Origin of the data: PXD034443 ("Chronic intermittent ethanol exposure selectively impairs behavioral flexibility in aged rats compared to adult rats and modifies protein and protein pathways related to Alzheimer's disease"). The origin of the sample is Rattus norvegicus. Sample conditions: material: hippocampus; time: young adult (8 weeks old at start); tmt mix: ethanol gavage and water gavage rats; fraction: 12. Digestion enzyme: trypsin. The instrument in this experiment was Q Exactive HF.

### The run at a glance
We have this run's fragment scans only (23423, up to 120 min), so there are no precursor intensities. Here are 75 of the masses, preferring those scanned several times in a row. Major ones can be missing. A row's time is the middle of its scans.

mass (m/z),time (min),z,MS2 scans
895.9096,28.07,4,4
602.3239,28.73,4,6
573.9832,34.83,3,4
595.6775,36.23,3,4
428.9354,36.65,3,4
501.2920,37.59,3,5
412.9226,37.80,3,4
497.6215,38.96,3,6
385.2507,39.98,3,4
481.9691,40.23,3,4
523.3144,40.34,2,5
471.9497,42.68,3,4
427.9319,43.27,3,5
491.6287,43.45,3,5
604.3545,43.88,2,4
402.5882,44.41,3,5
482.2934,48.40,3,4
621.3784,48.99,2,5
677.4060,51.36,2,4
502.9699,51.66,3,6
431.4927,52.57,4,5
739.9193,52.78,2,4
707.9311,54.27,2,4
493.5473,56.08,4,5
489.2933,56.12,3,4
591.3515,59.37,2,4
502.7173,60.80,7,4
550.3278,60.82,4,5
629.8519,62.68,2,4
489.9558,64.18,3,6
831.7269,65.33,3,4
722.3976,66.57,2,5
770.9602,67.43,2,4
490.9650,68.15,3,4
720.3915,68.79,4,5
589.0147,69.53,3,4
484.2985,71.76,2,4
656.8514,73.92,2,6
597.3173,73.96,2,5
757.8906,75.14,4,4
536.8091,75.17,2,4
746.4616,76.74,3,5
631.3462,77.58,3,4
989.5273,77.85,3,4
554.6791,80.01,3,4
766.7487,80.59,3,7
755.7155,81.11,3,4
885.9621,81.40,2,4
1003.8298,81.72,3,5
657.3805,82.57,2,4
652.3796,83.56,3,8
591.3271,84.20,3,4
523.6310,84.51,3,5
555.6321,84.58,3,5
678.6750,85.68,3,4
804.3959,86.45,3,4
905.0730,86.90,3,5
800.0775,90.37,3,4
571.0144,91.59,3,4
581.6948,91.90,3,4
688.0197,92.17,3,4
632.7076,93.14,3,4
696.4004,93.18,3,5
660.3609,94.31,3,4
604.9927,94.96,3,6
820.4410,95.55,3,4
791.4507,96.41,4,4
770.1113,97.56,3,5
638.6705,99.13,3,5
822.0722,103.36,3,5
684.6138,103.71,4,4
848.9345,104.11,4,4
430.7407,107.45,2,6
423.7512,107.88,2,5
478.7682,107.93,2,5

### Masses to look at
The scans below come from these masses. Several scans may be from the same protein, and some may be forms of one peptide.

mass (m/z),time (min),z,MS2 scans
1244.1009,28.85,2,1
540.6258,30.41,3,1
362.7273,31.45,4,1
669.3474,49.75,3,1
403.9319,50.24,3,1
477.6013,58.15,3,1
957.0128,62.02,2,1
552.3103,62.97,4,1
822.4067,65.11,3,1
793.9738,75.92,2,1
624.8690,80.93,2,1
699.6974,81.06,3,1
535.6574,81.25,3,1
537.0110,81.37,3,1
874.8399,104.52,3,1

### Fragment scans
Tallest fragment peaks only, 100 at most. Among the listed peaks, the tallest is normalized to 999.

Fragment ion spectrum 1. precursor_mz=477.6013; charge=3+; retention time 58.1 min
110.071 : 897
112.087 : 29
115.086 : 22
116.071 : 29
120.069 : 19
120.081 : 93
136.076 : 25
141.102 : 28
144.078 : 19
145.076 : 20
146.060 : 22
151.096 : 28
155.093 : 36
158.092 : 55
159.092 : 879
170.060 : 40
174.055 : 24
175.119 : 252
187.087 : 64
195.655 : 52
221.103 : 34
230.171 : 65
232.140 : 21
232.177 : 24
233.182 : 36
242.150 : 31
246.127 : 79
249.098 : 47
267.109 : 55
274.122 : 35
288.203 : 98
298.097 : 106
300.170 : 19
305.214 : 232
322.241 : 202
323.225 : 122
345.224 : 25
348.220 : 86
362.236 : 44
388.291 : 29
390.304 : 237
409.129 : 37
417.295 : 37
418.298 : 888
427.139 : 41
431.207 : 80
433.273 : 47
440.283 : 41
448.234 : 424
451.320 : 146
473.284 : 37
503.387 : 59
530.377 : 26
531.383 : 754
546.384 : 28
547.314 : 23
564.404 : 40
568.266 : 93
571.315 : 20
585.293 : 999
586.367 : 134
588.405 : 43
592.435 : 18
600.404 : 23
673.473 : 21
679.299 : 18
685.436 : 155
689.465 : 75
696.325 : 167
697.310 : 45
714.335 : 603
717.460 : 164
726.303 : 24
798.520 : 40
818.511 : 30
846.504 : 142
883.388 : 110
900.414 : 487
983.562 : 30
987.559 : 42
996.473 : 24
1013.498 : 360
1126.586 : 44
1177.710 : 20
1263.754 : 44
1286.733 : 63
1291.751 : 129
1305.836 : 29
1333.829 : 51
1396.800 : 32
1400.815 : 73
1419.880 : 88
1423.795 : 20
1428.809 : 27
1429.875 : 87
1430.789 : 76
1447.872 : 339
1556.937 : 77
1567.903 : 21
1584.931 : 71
Interpretation: (tmtpro)-ILWEHC(cam)IR
Probability correct: 99%
Peak identities:
110.071: imm(H)
112.087: imm(R-NH3)
158.092: y1-NH3
159.092: imm(W)
175.119: y1
246.127: internal C(cam)I-CO
249.098: internal EH-H2O
267.109: internal EH
274.122: internal C(cam)I
288.203: y2
298.097: internal HC(cam)
300.170: internal LW
305.214: cleaved tag
390.304: a1
409.129: internal EHC(cam)-H2O
418.298: b1
427.139: internal EHC(cam)
431.207: y3-NH3
448.234: y3
503.387: a2
531.383: b2
568.266: y4-NH3
585.293: y4
689.465: a3
696.325: y5-H2O
697.310: y5-NH3
714.335: y5
717.460: b3
818.511: a4
846.504: b4
883.388: y6-NH3
900.414: y6
983.562: b5
996.473: y7-NH3
1013.498: y7
1430.789: precursor

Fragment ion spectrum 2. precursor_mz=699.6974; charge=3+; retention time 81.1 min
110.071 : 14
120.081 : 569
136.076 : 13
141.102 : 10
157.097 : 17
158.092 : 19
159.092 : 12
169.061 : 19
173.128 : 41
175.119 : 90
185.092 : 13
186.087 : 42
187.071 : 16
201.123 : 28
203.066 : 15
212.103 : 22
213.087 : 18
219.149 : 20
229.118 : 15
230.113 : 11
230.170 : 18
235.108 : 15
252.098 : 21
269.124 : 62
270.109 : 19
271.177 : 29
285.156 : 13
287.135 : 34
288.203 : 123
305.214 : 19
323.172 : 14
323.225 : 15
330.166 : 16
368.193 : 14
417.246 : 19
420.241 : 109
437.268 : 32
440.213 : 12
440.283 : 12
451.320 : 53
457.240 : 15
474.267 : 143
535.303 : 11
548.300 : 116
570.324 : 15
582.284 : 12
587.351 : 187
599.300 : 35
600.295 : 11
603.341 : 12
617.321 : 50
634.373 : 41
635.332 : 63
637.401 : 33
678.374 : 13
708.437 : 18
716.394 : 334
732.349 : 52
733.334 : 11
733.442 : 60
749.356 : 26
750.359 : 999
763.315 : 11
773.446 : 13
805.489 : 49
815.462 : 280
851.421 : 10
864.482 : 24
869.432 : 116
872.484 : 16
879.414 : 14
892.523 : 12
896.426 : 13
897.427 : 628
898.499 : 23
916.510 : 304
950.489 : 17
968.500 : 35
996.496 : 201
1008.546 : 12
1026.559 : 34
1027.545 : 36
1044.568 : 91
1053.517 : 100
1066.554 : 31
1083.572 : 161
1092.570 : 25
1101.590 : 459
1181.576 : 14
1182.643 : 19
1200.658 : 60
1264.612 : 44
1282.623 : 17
Interpretation: (tmtpro)-DQSDFVGQTVELGELR
Probability correct: 99%
Peak identities:
120.081: imm(F)
157.097: internal VG
158.092: y1-NH3
169.061: internal GE-H2O
173.128: internal TV-CO
175.119: y1
186.087: internal GQ
187.071: internal GE
201.123: internal TV
203.066: internal SD
212.103: internal QT-H2O
229.118: internal VE
230.113: internal QT
269.124: internal GQT-H2O
271.177: y2-NH3
285.156: internal VGQ
287.135: internal GQT
288.203: y2
305.214: cleaved tag
330.166: internal TVE
417.246: y3
420.241: b1
457.240: y4-NH3
474.267: y4
548.300: b2
570.324: y5-NH3
587.351: y5
617.321: b3-H2O
635.332: b3
716.394: y6
732.349: b4-H2O
733.334: b4-NH3
750.359: b4
815.462: y7
869.432: a5
879.414: b5-H2O
897.427: b5
898.499: y8-H2O
916.510: y8
968.500: a6
996.496: b6
1026.559: y9-H2O
1027.545: y9-NH3
1044.568: y9
1053.517: b7
1083.572: y10-H2O
1101.590: y10
1181.576: b8
1182.643: y11-H2O
1200.658: y11
1264.612: b9-H2O
1282.623: b9
Apparently also in the isolation window: (tmtpro)-TEVVMNNLSPAWK(tmtpro) (3+), giving y1 451.320, b2 535.303, b3 634.373, y2 637.401, y3 708.437, b4 733.442, y4 805.489, b5 864.482, y5 892.523, b7 1092.570

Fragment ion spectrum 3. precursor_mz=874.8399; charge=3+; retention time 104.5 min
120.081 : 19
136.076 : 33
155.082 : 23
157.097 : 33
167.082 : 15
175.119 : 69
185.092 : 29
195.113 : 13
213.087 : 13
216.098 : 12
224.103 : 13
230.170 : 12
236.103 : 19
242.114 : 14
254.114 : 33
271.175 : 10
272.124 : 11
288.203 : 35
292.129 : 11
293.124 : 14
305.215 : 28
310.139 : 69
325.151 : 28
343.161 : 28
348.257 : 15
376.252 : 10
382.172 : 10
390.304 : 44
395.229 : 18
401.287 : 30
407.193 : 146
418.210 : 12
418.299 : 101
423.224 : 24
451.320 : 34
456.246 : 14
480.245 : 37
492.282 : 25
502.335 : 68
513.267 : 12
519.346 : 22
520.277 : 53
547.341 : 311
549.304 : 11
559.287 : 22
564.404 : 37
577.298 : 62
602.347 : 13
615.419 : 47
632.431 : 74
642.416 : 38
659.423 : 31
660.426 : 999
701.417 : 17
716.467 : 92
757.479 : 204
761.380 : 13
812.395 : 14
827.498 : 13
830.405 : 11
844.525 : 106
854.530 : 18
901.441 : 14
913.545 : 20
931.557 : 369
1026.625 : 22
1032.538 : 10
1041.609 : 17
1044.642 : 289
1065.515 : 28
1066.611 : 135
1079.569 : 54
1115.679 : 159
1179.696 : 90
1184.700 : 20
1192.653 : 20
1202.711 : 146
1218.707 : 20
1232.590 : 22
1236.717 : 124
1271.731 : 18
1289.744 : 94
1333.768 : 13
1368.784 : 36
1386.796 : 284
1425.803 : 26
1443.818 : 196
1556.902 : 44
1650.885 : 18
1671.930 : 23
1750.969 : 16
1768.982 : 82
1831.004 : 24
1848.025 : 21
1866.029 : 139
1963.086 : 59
Interpretation: (tmtpro)-IELPPPDLGPSSALSQTLTLLR
Probability correct: 99%
Peak identities:
155.082: internal GP
157.097: internal PS-CO
167.082: internal PS-H2O
175.119: y1
185.092: internal PS
195.113: internal PP
213.087: internal PD
216.098: internal SQ
224.103: internal GPS-H2O
242.114: internal GPS
254.114: internal PSS-H2O
271.175: y2-NH3
272.124: internal PSS
288.203: y2
305.215: cleaved tag
310.139: internal PPD
343.161: internal PSSA
390.304: a1
401.287: y3
407.193: internal PPPD
418.299: b1
423.224: internal PPDL
456.246: internal PSSAL
480.245: internal PPDLG
502.335: y4
519.346: a2
520.277: internal PPPDL
547.341: b2
577.298: internal PPPDLG
615.419: y5
632.431: a3
642.416: b3-H2O
660.426: b3
716.467: y6
757.479: b4
827.498: y7-NH3
844.525: y7
854.530: b5
913.545: y8-H2O
931.557: y8
1026.625: y9-H2O
1044.642: y9
1066.611: b7
1115.679: y10
1179.696: b8
1184.700: y11-H2O
1202.711: y11
1218.707: b9-H2O
1236.717: b9
1271.731: y12-H2O
1289.744: y12
1333.768: b10
1368.784: y13-H2O
1386.796: y13
1425.803: y14-H2O
1443.818: y14
1556.902: y15
1671.930: y16
1750.969: y17-H2O
1768.982: y17
1848.025: y18-H2O
1866.029: y18
1963.086: y19

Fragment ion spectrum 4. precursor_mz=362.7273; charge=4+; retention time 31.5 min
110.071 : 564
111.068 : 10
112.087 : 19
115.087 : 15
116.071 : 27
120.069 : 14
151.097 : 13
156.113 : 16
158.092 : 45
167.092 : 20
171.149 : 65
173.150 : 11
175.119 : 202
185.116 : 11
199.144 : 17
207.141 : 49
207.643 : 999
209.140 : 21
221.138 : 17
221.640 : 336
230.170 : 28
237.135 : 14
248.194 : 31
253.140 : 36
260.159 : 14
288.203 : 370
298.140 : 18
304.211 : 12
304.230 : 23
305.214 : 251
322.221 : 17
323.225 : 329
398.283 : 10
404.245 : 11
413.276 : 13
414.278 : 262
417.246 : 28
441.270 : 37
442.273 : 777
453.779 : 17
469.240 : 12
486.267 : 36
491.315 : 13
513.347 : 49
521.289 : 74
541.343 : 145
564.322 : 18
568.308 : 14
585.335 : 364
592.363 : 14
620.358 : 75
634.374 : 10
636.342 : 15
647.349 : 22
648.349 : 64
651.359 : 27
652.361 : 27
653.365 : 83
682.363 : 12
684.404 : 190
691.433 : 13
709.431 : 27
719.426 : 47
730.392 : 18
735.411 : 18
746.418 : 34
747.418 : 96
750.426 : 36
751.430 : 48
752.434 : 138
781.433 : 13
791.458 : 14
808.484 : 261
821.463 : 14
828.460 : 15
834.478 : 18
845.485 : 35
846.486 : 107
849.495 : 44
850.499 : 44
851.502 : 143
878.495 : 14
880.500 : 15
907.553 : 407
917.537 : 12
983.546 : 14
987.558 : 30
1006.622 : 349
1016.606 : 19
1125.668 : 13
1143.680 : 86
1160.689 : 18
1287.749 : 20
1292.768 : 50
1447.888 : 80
Interpretation: (tmtpro)-HVTAQGVK(tmtpro)
Probability correct: 65%
Peak identities:
110.071: imm(H)
221.640: b1(2+)
304.211: y3(2+)
305.214: cleaved tag
414.278: a1
442.273: b1
513.347: a2
541.343: b2
880.500: b6-H2O
907.553: y6
1006.622: y7
1447.888: precursor

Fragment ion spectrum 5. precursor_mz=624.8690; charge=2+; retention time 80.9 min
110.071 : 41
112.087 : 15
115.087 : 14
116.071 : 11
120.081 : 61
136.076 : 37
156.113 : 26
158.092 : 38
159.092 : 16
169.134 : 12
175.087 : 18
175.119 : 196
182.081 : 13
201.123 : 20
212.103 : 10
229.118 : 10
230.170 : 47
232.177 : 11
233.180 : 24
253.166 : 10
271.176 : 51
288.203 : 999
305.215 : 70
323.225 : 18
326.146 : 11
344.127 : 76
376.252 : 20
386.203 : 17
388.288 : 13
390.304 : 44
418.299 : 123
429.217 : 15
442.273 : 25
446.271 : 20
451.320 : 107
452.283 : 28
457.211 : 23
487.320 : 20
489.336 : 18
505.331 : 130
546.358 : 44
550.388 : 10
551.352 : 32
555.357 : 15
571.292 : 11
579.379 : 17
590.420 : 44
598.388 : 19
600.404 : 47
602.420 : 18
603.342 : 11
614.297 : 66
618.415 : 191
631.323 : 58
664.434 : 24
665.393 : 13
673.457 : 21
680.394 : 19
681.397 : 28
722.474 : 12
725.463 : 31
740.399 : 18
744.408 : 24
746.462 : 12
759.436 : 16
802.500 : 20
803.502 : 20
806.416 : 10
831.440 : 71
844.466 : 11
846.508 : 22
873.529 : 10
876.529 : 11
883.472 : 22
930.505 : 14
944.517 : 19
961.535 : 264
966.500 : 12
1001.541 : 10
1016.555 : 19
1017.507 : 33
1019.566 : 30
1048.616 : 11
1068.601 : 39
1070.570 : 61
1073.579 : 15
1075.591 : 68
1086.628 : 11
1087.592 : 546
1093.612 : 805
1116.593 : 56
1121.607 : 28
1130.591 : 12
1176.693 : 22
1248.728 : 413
Interpretation: (tmtpro)-LSLPMDIR
Probability correct: 99%
Peak identities:
112.087: imm(R-NH3)
158.092: y1-NH3
175.119: y1
201.123: internal SL
229.118: internal DI
271.176: y2-NH3
288.203: y2
305.215: cleaved tag
344.127: internal PMD
386.203: y3-NH3
390.304: a1
418.299: b1
429.217: internal SLPM
457.211: internal LPMD
487.320: b2-H2O
505.331: b2
590.420: a3
600.404: b3-H2O
614.297: y5-NH3
618.415: b3
631.323: y5
744.408: y6
831.440: y7
846.508: b5
961.535: b6
1248.728: precursor
Apparently also in the isolation window: (tmtpro)-AILAELTGR (2+), giving y4 446.271, b2 489.336, b3 602.420, b4 673.457, y7 759.436, b5 802.500

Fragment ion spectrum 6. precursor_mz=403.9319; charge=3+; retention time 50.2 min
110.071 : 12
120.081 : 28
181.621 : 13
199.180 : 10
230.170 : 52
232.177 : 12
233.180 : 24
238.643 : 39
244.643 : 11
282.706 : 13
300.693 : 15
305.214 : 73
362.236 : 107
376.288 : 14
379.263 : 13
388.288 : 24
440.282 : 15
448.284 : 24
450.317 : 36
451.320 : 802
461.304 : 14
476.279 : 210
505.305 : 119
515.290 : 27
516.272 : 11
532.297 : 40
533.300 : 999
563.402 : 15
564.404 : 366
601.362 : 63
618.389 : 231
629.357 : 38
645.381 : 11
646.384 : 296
Interpretation: (tmtpro)-GGGVALK(tmtpro)
Probability correct: 90%
Peak identities:
282.706: y2(2+)
305.214: cleaved tag
362.236: b1
448.284: a3
451.320: y1
476.279: b3
564.404: y2
618.389: a5
646.384: b5

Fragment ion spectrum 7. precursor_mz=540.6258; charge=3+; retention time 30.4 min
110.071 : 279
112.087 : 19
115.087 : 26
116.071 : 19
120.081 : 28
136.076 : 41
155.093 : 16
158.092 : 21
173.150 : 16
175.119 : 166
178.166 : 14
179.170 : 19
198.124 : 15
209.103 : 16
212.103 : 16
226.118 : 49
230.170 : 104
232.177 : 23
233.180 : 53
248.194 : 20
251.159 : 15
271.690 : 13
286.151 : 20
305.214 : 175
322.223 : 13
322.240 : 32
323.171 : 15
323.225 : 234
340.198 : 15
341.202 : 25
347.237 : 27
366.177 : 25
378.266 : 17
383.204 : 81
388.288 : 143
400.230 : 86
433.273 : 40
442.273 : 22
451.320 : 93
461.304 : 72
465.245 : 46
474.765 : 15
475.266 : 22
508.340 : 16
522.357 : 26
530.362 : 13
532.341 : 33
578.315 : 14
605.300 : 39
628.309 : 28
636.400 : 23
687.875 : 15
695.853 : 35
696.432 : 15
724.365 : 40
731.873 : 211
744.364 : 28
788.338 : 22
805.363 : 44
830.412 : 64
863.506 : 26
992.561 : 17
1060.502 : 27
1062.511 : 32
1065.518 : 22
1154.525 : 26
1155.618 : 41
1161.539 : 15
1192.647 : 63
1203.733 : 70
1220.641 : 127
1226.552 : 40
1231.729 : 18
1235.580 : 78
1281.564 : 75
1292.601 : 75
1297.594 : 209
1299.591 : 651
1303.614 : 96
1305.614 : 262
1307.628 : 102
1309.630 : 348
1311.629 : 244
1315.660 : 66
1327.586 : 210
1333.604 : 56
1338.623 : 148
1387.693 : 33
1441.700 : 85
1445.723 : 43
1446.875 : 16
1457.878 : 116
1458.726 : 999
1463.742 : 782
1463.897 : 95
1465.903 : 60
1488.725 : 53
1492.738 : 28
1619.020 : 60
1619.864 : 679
Interpretation: (tmtpro)-C(cam)YC(cam)K(tmtpro)PQR
Probability correct: 90%
Peak identities:
112.087: imm(R-NH3)
136.076: imm(Y)
158.092: y1-NH3
175.119: y1
286.151: y2-NH3
305.214: cleaved tag
383.204: y3-NH3
400.230: y3
465.245: b1
578.315: y6(2+)
628.309: b2
788.338: b3
992.561: y5
1155.618: y6
1192.647: a4
1220.641: b4
1619.864: precursor

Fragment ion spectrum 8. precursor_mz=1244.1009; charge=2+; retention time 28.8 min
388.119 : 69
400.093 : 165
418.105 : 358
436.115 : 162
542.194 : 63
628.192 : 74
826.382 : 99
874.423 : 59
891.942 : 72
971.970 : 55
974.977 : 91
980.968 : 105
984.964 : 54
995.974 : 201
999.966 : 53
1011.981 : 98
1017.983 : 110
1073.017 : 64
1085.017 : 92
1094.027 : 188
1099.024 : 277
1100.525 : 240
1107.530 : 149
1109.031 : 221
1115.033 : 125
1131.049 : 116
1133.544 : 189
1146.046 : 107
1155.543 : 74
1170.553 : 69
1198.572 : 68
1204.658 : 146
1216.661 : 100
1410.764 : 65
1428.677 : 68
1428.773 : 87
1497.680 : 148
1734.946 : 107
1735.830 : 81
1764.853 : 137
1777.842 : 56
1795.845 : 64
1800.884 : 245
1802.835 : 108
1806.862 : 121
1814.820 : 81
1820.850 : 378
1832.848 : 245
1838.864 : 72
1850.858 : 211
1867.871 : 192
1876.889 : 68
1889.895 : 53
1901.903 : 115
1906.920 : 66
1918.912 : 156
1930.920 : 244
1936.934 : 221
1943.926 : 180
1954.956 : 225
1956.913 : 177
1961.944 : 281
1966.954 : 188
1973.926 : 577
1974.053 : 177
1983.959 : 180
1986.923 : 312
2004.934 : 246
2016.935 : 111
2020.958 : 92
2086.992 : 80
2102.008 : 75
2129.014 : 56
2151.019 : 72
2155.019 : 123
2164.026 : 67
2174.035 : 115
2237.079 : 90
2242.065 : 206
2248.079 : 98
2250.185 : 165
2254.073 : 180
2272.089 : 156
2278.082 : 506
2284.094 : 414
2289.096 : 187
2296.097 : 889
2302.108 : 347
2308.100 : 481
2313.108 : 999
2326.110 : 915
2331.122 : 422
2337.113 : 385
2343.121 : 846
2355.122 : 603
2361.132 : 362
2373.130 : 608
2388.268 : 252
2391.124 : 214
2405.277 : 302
Interpretation: unassigned

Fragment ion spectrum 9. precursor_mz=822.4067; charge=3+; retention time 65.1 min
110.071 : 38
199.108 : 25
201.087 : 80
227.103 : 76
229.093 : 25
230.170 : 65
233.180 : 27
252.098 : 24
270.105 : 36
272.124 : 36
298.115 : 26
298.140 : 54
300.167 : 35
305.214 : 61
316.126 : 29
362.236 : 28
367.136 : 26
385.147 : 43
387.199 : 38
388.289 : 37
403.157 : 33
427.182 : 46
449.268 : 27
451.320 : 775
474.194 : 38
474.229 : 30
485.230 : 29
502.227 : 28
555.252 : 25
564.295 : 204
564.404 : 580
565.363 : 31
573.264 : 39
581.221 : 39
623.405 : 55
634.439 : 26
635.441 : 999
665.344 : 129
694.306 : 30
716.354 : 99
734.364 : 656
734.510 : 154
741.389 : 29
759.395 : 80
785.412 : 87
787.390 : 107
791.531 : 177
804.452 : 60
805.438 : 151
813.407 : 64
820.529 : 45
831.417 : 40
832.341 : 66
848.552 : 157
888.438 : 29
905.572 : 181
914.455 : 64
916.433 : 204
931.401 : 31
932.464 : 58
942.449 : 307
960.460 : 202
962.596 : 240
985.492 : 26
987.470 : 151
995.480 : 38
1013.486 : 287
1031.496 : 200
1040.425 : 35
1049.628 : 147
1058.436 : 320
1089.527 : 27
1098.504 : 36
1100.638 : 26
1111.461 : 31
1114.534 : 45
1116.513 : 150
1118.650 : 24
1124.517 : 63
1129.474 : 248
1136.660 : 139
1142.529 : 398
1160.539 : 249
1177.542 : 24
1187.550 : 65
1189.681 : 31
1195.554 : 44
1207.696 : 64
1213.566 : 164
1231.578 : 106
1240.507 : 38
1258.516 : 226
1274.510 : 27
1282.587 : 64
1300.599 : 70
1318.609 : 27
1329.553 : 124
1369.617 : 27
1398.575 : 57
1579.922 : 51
Relative to scan 6, the neutral mass is about 1255.42 Da heavier. Shared peaks include scan 6's b1, y1 and y2.
Interpretation: (tmtpro)-GSDTS(ph)PEAEASSGGGGVALK(tmtpro)
Probability correct: 99%
Peak identities:
199.108: internal PE-CO
201.087: internal EA
227.103: internal PE
229.093: internal GGGG
272.124: internal AEA
298.140: internal PEA
305.214: cleaved tag
362.236: b1
427.182: internal PEAE
449.268: b2
451.320: y1
564.295: b3
564.404: y2
635.441: y3
665.344: b4
734.364: b5-H3PO4
734.510: y4
791.531: y5
831.417: b6-H3PO4
832.341: b5
848.552: y6
905.572: y7
942.449: y17-H2O(2+)
960.460: b7-H3PO4
962.596: y8
1031.496: b8-H3PO4
1040.425: b7-H2O
1049.628: y9
1058.436: b7
1111.461: b8-H2O
1118.650: y10-H2O
1129.474: b8
1136.660: y10
1160.539: b9-H3PO4
1189.681: y11-H2O
1207.696: y11
1231.578: b10-H3PO4
1240.507: b9-H2O
1258.516: b9
1318.609: b11-H3PO4
1329.553: b10
1398.575: b11-H2O

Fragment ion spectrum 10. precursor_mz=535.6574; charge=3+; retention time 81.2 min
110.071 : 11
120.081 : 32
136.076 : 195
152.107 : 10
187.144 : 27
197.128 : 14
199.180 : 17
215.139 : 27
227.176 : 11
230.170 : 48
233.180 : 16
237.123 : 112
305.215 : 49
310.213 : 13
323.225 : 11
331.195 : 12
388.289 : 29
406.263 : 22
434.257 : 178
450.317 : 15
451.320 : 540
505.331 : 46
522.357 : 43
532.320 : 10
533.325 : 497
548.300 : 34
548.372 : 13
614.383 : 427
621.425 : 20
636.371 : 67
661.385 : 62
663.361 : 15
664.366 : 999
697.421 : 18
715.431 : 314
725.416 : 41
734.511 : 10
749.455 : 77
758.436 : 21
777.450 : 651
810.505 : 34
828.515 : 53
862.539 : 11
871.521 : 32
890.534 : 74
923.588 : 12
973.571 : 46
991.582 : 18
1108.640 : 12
Interpretation: (tmtpro)-EVMLLTYK(tmtpro)
Probability correct: 99%
Peak identities:
136.076: imm(Y)
187.144: internal LT-CO
197.128: internal LT-H2O
199.180: internal LL-CO
215.139: internal LT
227.176: internal LL
305.215: cleaved tag
406.263: a1
434.257: b1
451.320: y1
505.331: a2
533.325: b2
614.383: y2
636.371: a3
664.366: b3
697.421: y3-H2O
715.431: y3
749.455: a4
777.450: b4
810.505: y4-H2O
828.515: y4
862.539: a5
890.534: b5
923.588: y5-H2O
973.571: b6-H2O
991.582: b6
Apparently also in the isolation window: (tmtpro)-QDLPILVAK(tmtpro) (3+), giving y2 522.357, b2 548.300, y3 621.425, b3 661.385, y4 734.511, b4 758.436, b5 871.521

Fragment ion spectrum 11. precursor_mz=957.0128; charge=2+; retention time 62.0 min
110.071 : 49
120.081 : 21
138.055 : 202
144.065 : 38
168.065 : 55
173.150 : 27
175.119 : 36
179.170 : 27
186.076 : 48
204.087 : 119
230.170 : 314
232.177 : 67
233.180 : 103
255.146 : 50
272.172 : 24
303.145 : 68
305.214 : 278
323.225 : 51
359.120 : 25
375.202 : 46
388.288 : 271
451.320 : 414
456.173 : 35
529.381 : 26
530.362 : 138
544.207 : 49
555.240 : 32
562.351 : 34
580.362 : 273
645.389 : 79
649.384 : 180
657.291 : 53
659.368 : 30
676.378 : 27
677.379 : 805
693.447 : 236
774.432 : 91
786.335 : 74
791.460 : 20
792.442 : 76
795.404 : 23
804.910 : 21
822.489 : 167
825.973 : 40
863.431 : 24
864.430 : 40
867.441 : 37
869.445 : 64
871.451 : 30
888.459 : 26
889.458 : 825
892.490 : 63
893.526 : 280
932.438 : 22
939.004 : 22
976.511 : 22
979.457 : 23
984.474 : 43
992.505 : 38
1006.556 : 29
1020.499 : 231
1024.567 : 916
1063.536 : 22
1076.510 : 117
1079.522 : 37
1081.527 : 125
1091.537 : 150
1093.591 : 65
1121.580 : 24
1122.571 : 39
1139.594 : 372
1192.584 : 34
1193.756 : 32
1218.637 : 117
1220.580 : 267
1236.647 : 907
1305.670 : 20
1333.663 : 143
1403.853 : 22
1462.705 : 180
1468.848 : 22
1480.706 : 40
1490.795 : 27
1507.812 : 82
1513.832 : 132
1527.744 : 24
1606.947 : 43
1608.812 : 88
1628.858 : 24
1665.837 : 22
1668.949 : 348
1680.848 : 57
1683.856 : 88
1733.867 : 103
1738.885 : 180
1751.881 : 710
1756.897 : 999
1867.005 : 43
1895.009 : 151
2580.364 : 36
Interpretation: (ac)-SDK(tmtpro)PDMAEIEK(tmtpro)
Probability correct: 99%
Peak identities:
305.214: cleaved tag
451.320: y1
530.362: internal K(tmtpro)P
544.207: internal PDMAE
562.351: y2-H2O
580.362: y2
645.389: internal DK(tmtpro)P
649.384: a3
657.291: internal PDMAEI
659.368: b3-H2O
677.379: b3
693.447: y3
774.432: b4
822.489: y4
825.973: y9-H2O(2+)
871.451: b5-H2O
889.458: b5
892.490: y10(2+)
893.526: y5
992.505: a6
1006.556: y6-H2O
1020.499: b6
1024.567: y6
1063.536: a7
1091.537: b7
1121.580: y7-H2O
1122.571: y7-NH3
1139.594: y7
1192.584: a8
1218.637: y8-H2O
1220.580: b8
1236.647: y8
1305.670: a9
1333.663: b9
1462.705: b10
1668.949: y9

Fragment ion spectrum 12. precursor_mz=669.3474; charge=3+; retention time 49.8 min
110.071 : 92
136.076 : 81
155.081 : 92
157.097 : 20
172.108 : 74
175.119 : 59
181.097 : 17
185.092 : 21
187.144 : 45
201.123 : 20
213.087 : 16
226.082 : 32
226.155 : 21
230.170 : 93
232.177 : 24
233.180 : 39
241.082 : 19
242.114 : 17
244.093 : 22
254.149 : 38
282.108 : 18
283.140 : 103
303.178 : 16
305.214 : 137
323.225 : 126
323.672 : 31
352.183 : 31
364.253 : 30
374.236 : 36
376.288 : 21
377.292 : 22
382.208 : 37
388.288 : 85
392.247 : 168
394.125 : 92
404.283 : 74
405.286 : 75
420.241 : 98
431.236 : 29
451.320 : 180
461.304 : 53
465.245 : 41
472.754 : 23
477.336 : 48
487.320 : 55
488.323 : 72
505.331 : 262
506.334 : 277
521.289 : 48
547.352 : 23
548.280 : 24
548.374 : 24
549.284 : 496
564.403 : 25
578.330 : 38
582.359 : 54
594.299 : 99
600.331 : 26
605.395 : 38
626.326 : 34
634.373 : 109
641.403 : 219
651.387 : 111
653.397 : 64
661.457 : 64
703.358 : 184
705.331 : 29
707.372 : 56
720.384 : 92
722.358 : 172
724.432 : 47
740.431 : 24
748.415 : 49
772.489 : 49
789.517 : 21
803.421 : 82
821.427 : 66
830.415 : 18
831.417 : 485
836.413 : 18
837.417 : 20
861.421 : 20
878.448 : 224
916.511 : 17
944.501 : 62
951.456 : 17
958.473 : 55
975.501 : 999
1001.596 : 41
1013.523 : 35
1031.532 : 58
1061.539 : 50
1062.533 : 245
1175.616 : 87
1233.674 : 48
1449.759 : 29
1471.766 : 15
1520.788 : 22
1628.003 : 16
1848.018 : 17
Interpretation: (tmtpro)-DEPGQLSPGVQYQQR
Probability correct: 99%
Peak identities:
136.076: imm(Y)
155.081: internal PG
157.097: internal GV
175.119: y1
185.092: internal SP
201.123: internal LS
242.114: internal SPG
254.149: internal PGV
283.140: internal PGQ
303.178: y2
305.214: cleaved tag
382.208: internal PGVQ
392.247: a1
420.241: b1
431.236: y3
521.289: a2
549.284: b2
594.299: y4
703.358: b4
705.331: y5-NH3
722.358: y5
803.421: a5
821.427: y6
831.417: b5
861.421: y7-NH3
878.448: y7
916.511: a6
944.501: b6
958.473: y8-NH3
975.501: y8
1013.523: b7-H2O
1031.532: b7
1062.533: y9
1175.616: y10

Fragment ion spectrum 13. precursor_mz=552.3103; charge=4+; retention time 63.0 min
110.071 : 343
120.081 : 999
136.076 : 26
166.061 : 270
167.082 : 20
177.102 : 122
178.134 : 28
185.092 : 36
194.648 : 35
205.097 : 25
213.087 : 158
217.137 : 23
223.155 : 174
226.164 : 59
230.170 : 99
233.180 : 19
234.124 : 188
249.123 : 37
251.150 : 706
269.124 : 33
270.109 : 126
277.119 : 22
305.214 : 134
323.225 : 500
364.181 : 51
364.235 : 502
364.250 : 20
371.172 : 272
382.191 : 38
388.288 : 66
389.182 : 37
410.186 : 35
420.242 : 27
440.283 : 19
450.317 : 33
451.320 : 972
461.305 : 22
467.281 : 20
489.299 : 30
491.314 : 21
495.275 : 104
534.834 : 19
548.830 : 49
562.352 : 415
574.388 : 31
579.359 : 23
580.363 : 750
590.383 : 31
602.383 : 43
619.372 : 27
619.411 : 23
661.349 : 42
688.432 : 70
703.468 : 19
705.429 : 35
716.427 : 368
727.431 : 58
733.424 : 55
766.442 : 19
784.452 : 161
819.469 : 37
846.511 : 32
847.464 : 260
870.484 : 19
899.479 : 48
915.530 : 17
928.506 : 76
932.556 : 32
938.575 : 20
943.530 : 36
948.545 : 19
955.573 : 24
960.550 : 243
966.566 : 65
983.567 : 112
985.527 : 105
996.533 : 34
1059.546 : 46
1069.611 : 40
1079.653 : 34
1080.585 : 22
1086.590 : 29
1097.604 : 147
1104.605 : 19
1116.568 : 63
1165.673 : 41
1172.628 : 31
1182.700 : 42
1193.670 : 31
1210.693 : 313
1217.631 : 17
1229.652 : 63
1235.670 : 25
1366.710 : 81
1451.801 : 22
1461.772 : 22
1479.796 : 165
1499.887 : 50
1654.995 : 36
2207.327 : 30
Interpretation: (tmtpro)-IHIMPSLNPDGFEK(tmtpro)
Probability correct: 99%
Peak identities:
110.071: imm(H)
120.081: imm(F)
167.082: internal PS-H2O
177.102: internal GF-CO
185.092: internal PS
205.097: internal GF
213.087: internal PD
223.155: internal HI-CO
226.164: y1(2+)
249.123: internal FE-CO
251.150: internal HI
270.109: internal PDG
277.119: internal FE
305.214: cleaved tag
382.191: internal HIM
451.320: y1
548.830: b7(2+)
562.352: y2-H2O
580.363: y2
727.431: y3
766.442: y4-H2O
784.452: y4
899.479: y5
955.573: a6
983.567: b6
996.533: y6
1182.700: a8
1193.670: b8-NH3
1210.693: b8
1451.801: a11
1461.772: b11-H2O
1479.796: b11

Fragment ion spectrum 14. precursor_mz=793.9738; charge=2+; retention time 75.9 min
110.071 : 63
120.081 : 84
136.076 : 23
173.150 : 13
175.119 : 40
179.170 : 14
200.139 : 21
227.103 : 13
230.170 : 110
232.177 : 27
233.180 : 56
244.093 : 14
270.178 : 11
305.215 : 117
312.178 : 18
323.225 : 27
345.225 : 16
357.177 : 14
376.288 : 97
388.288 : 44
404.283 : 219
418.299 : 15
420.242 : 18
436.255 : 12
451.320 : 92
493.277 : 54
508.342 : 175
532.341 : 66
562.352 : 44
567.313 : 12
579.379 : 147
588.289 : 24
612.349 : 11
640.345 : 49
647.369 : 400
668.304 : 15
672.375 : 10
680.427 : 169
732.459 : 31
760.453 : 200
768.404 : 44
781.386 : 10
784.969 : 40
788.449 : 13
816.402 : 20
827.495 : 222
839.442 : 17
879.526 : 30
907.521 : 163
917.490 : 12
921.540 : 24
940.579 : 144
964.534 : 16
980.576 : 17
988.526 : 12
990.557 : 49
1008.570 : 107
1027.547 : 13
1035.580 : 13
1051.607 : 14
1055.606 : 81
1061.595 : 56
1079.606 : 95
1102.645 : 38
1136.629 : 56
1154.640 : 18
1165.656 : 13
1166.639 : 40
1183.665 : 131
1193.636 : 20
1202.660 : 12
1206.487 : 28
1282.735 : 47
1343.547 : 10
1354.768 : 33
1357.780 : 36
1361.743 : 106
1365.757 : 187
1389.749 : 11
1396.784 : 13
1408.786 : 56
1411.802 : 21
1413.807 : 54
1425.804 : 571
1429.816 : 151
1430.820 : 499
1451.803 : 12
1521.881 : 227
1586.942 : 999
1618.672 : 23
Interpretation: (tmtpro)-VQDIFTAGK(tmtpro)
Probability correct: 99%
Peak identities:
120.081: imm(F)
244.093: internal QD
305.215: cleaved tag
357.177: internal QDI
376.288: a1
404.283: b1
451.320: y1
508.342: y2
532.341: b2
562.352: y3-NH3
579.379: y3
647.369: b3
680.427: y4
732.459: a4
760.453: b4
784.969: precursor-H2O(2+)
827.495: y5
879.526: a5
907.521: b5
940.579: y6
980.576: a6
990.557: b6-H2O
1008.570: b6
1051.607: a7
1055.606: y7
1061.595: b7-H2O
1079.606: b7
1136.629: b8
1165.656: y8-H2O
1166.639: y8-NH3
1183.665: y8
1586.942: precursor

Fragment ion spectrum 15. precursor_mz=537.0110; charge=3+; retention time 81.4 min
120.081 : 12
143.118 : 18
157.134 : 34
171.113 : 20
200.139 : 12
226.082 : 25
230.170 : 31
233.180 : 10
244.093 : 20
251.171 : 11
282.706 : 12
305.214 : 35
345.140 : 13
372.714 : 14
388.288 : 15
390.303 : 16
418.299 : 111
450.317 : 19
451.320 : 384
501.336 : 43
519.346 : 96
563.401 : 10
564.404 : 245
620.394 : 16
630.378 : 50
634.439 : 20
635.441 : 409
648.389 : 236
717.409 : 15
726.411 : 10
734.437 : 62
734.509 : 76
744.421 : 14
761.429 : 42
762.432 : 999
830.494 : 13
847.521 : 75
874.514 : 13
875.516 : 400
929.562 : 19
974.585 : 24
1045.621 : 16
Interpretation: (tmtpro)-LTENLVALK(tmtpro)
Probability correct: 99%
Peak identities:
143.118: internal VA-CO
171.113: internal VA
226.082: internal EN-H2O
244.093: internal EN
282.706: y2(2+)
305.214: cleaved tag
345.140: internal TEN
390.303: a1
418.299: b1
451.320: y1
501.336: b2-H2O
519.346: b2
564.404: y2
620.394: a3
630.378: b3-H2O
635.441: y3
648.389: b3
734.437: a4
734.509: y4
744.421: b4-H2O
762.432: b4
847.521: a5
875.516: b5
974.585: b6
1045.621: b7

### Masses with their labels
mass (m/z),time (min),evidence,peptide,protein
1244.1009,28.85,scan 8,no label,-
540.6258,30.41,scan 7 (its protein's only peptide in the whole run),(tmtpro)-C(cam)YC(cam)K(tmtpro)PQR,Adcyap1r1 (rests on one peptide)
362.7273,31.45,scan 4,(tmtpro)-HVTAQGVK(tmtpro) (uncertain),"Cog6, if the peptide is right"
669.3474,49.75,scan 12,(tmtpro)-DEPGQLSPGVQYQQR,Cdk18
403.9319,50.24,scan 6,(tmtpro)-GGGVALK(tmtpro),Slc7a8
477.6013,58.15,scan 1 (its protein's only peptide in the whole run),(tmtpro)-ILWEHC(cam)IR,Vps50 (rests on one peptide)
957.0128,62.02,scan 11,(ac)-SDK(tmtpro)PDMAEIEK(tmtpro),Tmsb4x
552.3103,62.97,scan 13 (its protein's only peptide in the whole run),(tmtpro)-IHIMPSLNPDGFEK(tmtpro),Cpe (rests on one peptide)
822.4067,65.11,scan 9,(tmtpro)-GSDTS(ph)PEAEASSGGGGVALK(tmtpro),Slc7a8
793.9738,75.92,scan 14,(tmtpro)-VQDIFTAGK(tmtpro),Slc7a8
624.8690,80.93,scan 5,(tmtpro)-LSLPMDIR,Cdk18
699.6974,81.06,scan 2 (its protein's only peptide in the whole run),(tmtpro)-DQSDFVGQTVELGELR,Gak (rests on one peptide)
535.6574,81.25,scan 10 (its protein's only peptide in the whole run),(tmtpro)-EVMLLTYK(tmtpro),Dgki (rests on one peptide)
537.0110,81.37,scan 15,(tmtpro)-LTENLVALK(tmtpro),Cdk18 (or a close relative)
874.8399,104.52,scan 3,(tmtpro)-IELPPPDLGPSSALSQTLTLLR,Cog6

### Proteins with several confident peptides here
- Scans 5, 12 and 15: 3 peptides of Cyclin-dependent kinase 18 (Cdk18, O35832). These scans cover residues 45-59, 74-81 and 142-150 of its 451 residues. 1 of the peptides could also come from a close relative.
- Scans 6, 9 and 14: 3 peptides of Large neutral amino acids transporter small subunit 2 (Slc7a8, Q9WVR6). These scans cover residues 19-38 and 187-195 of its 533 residues.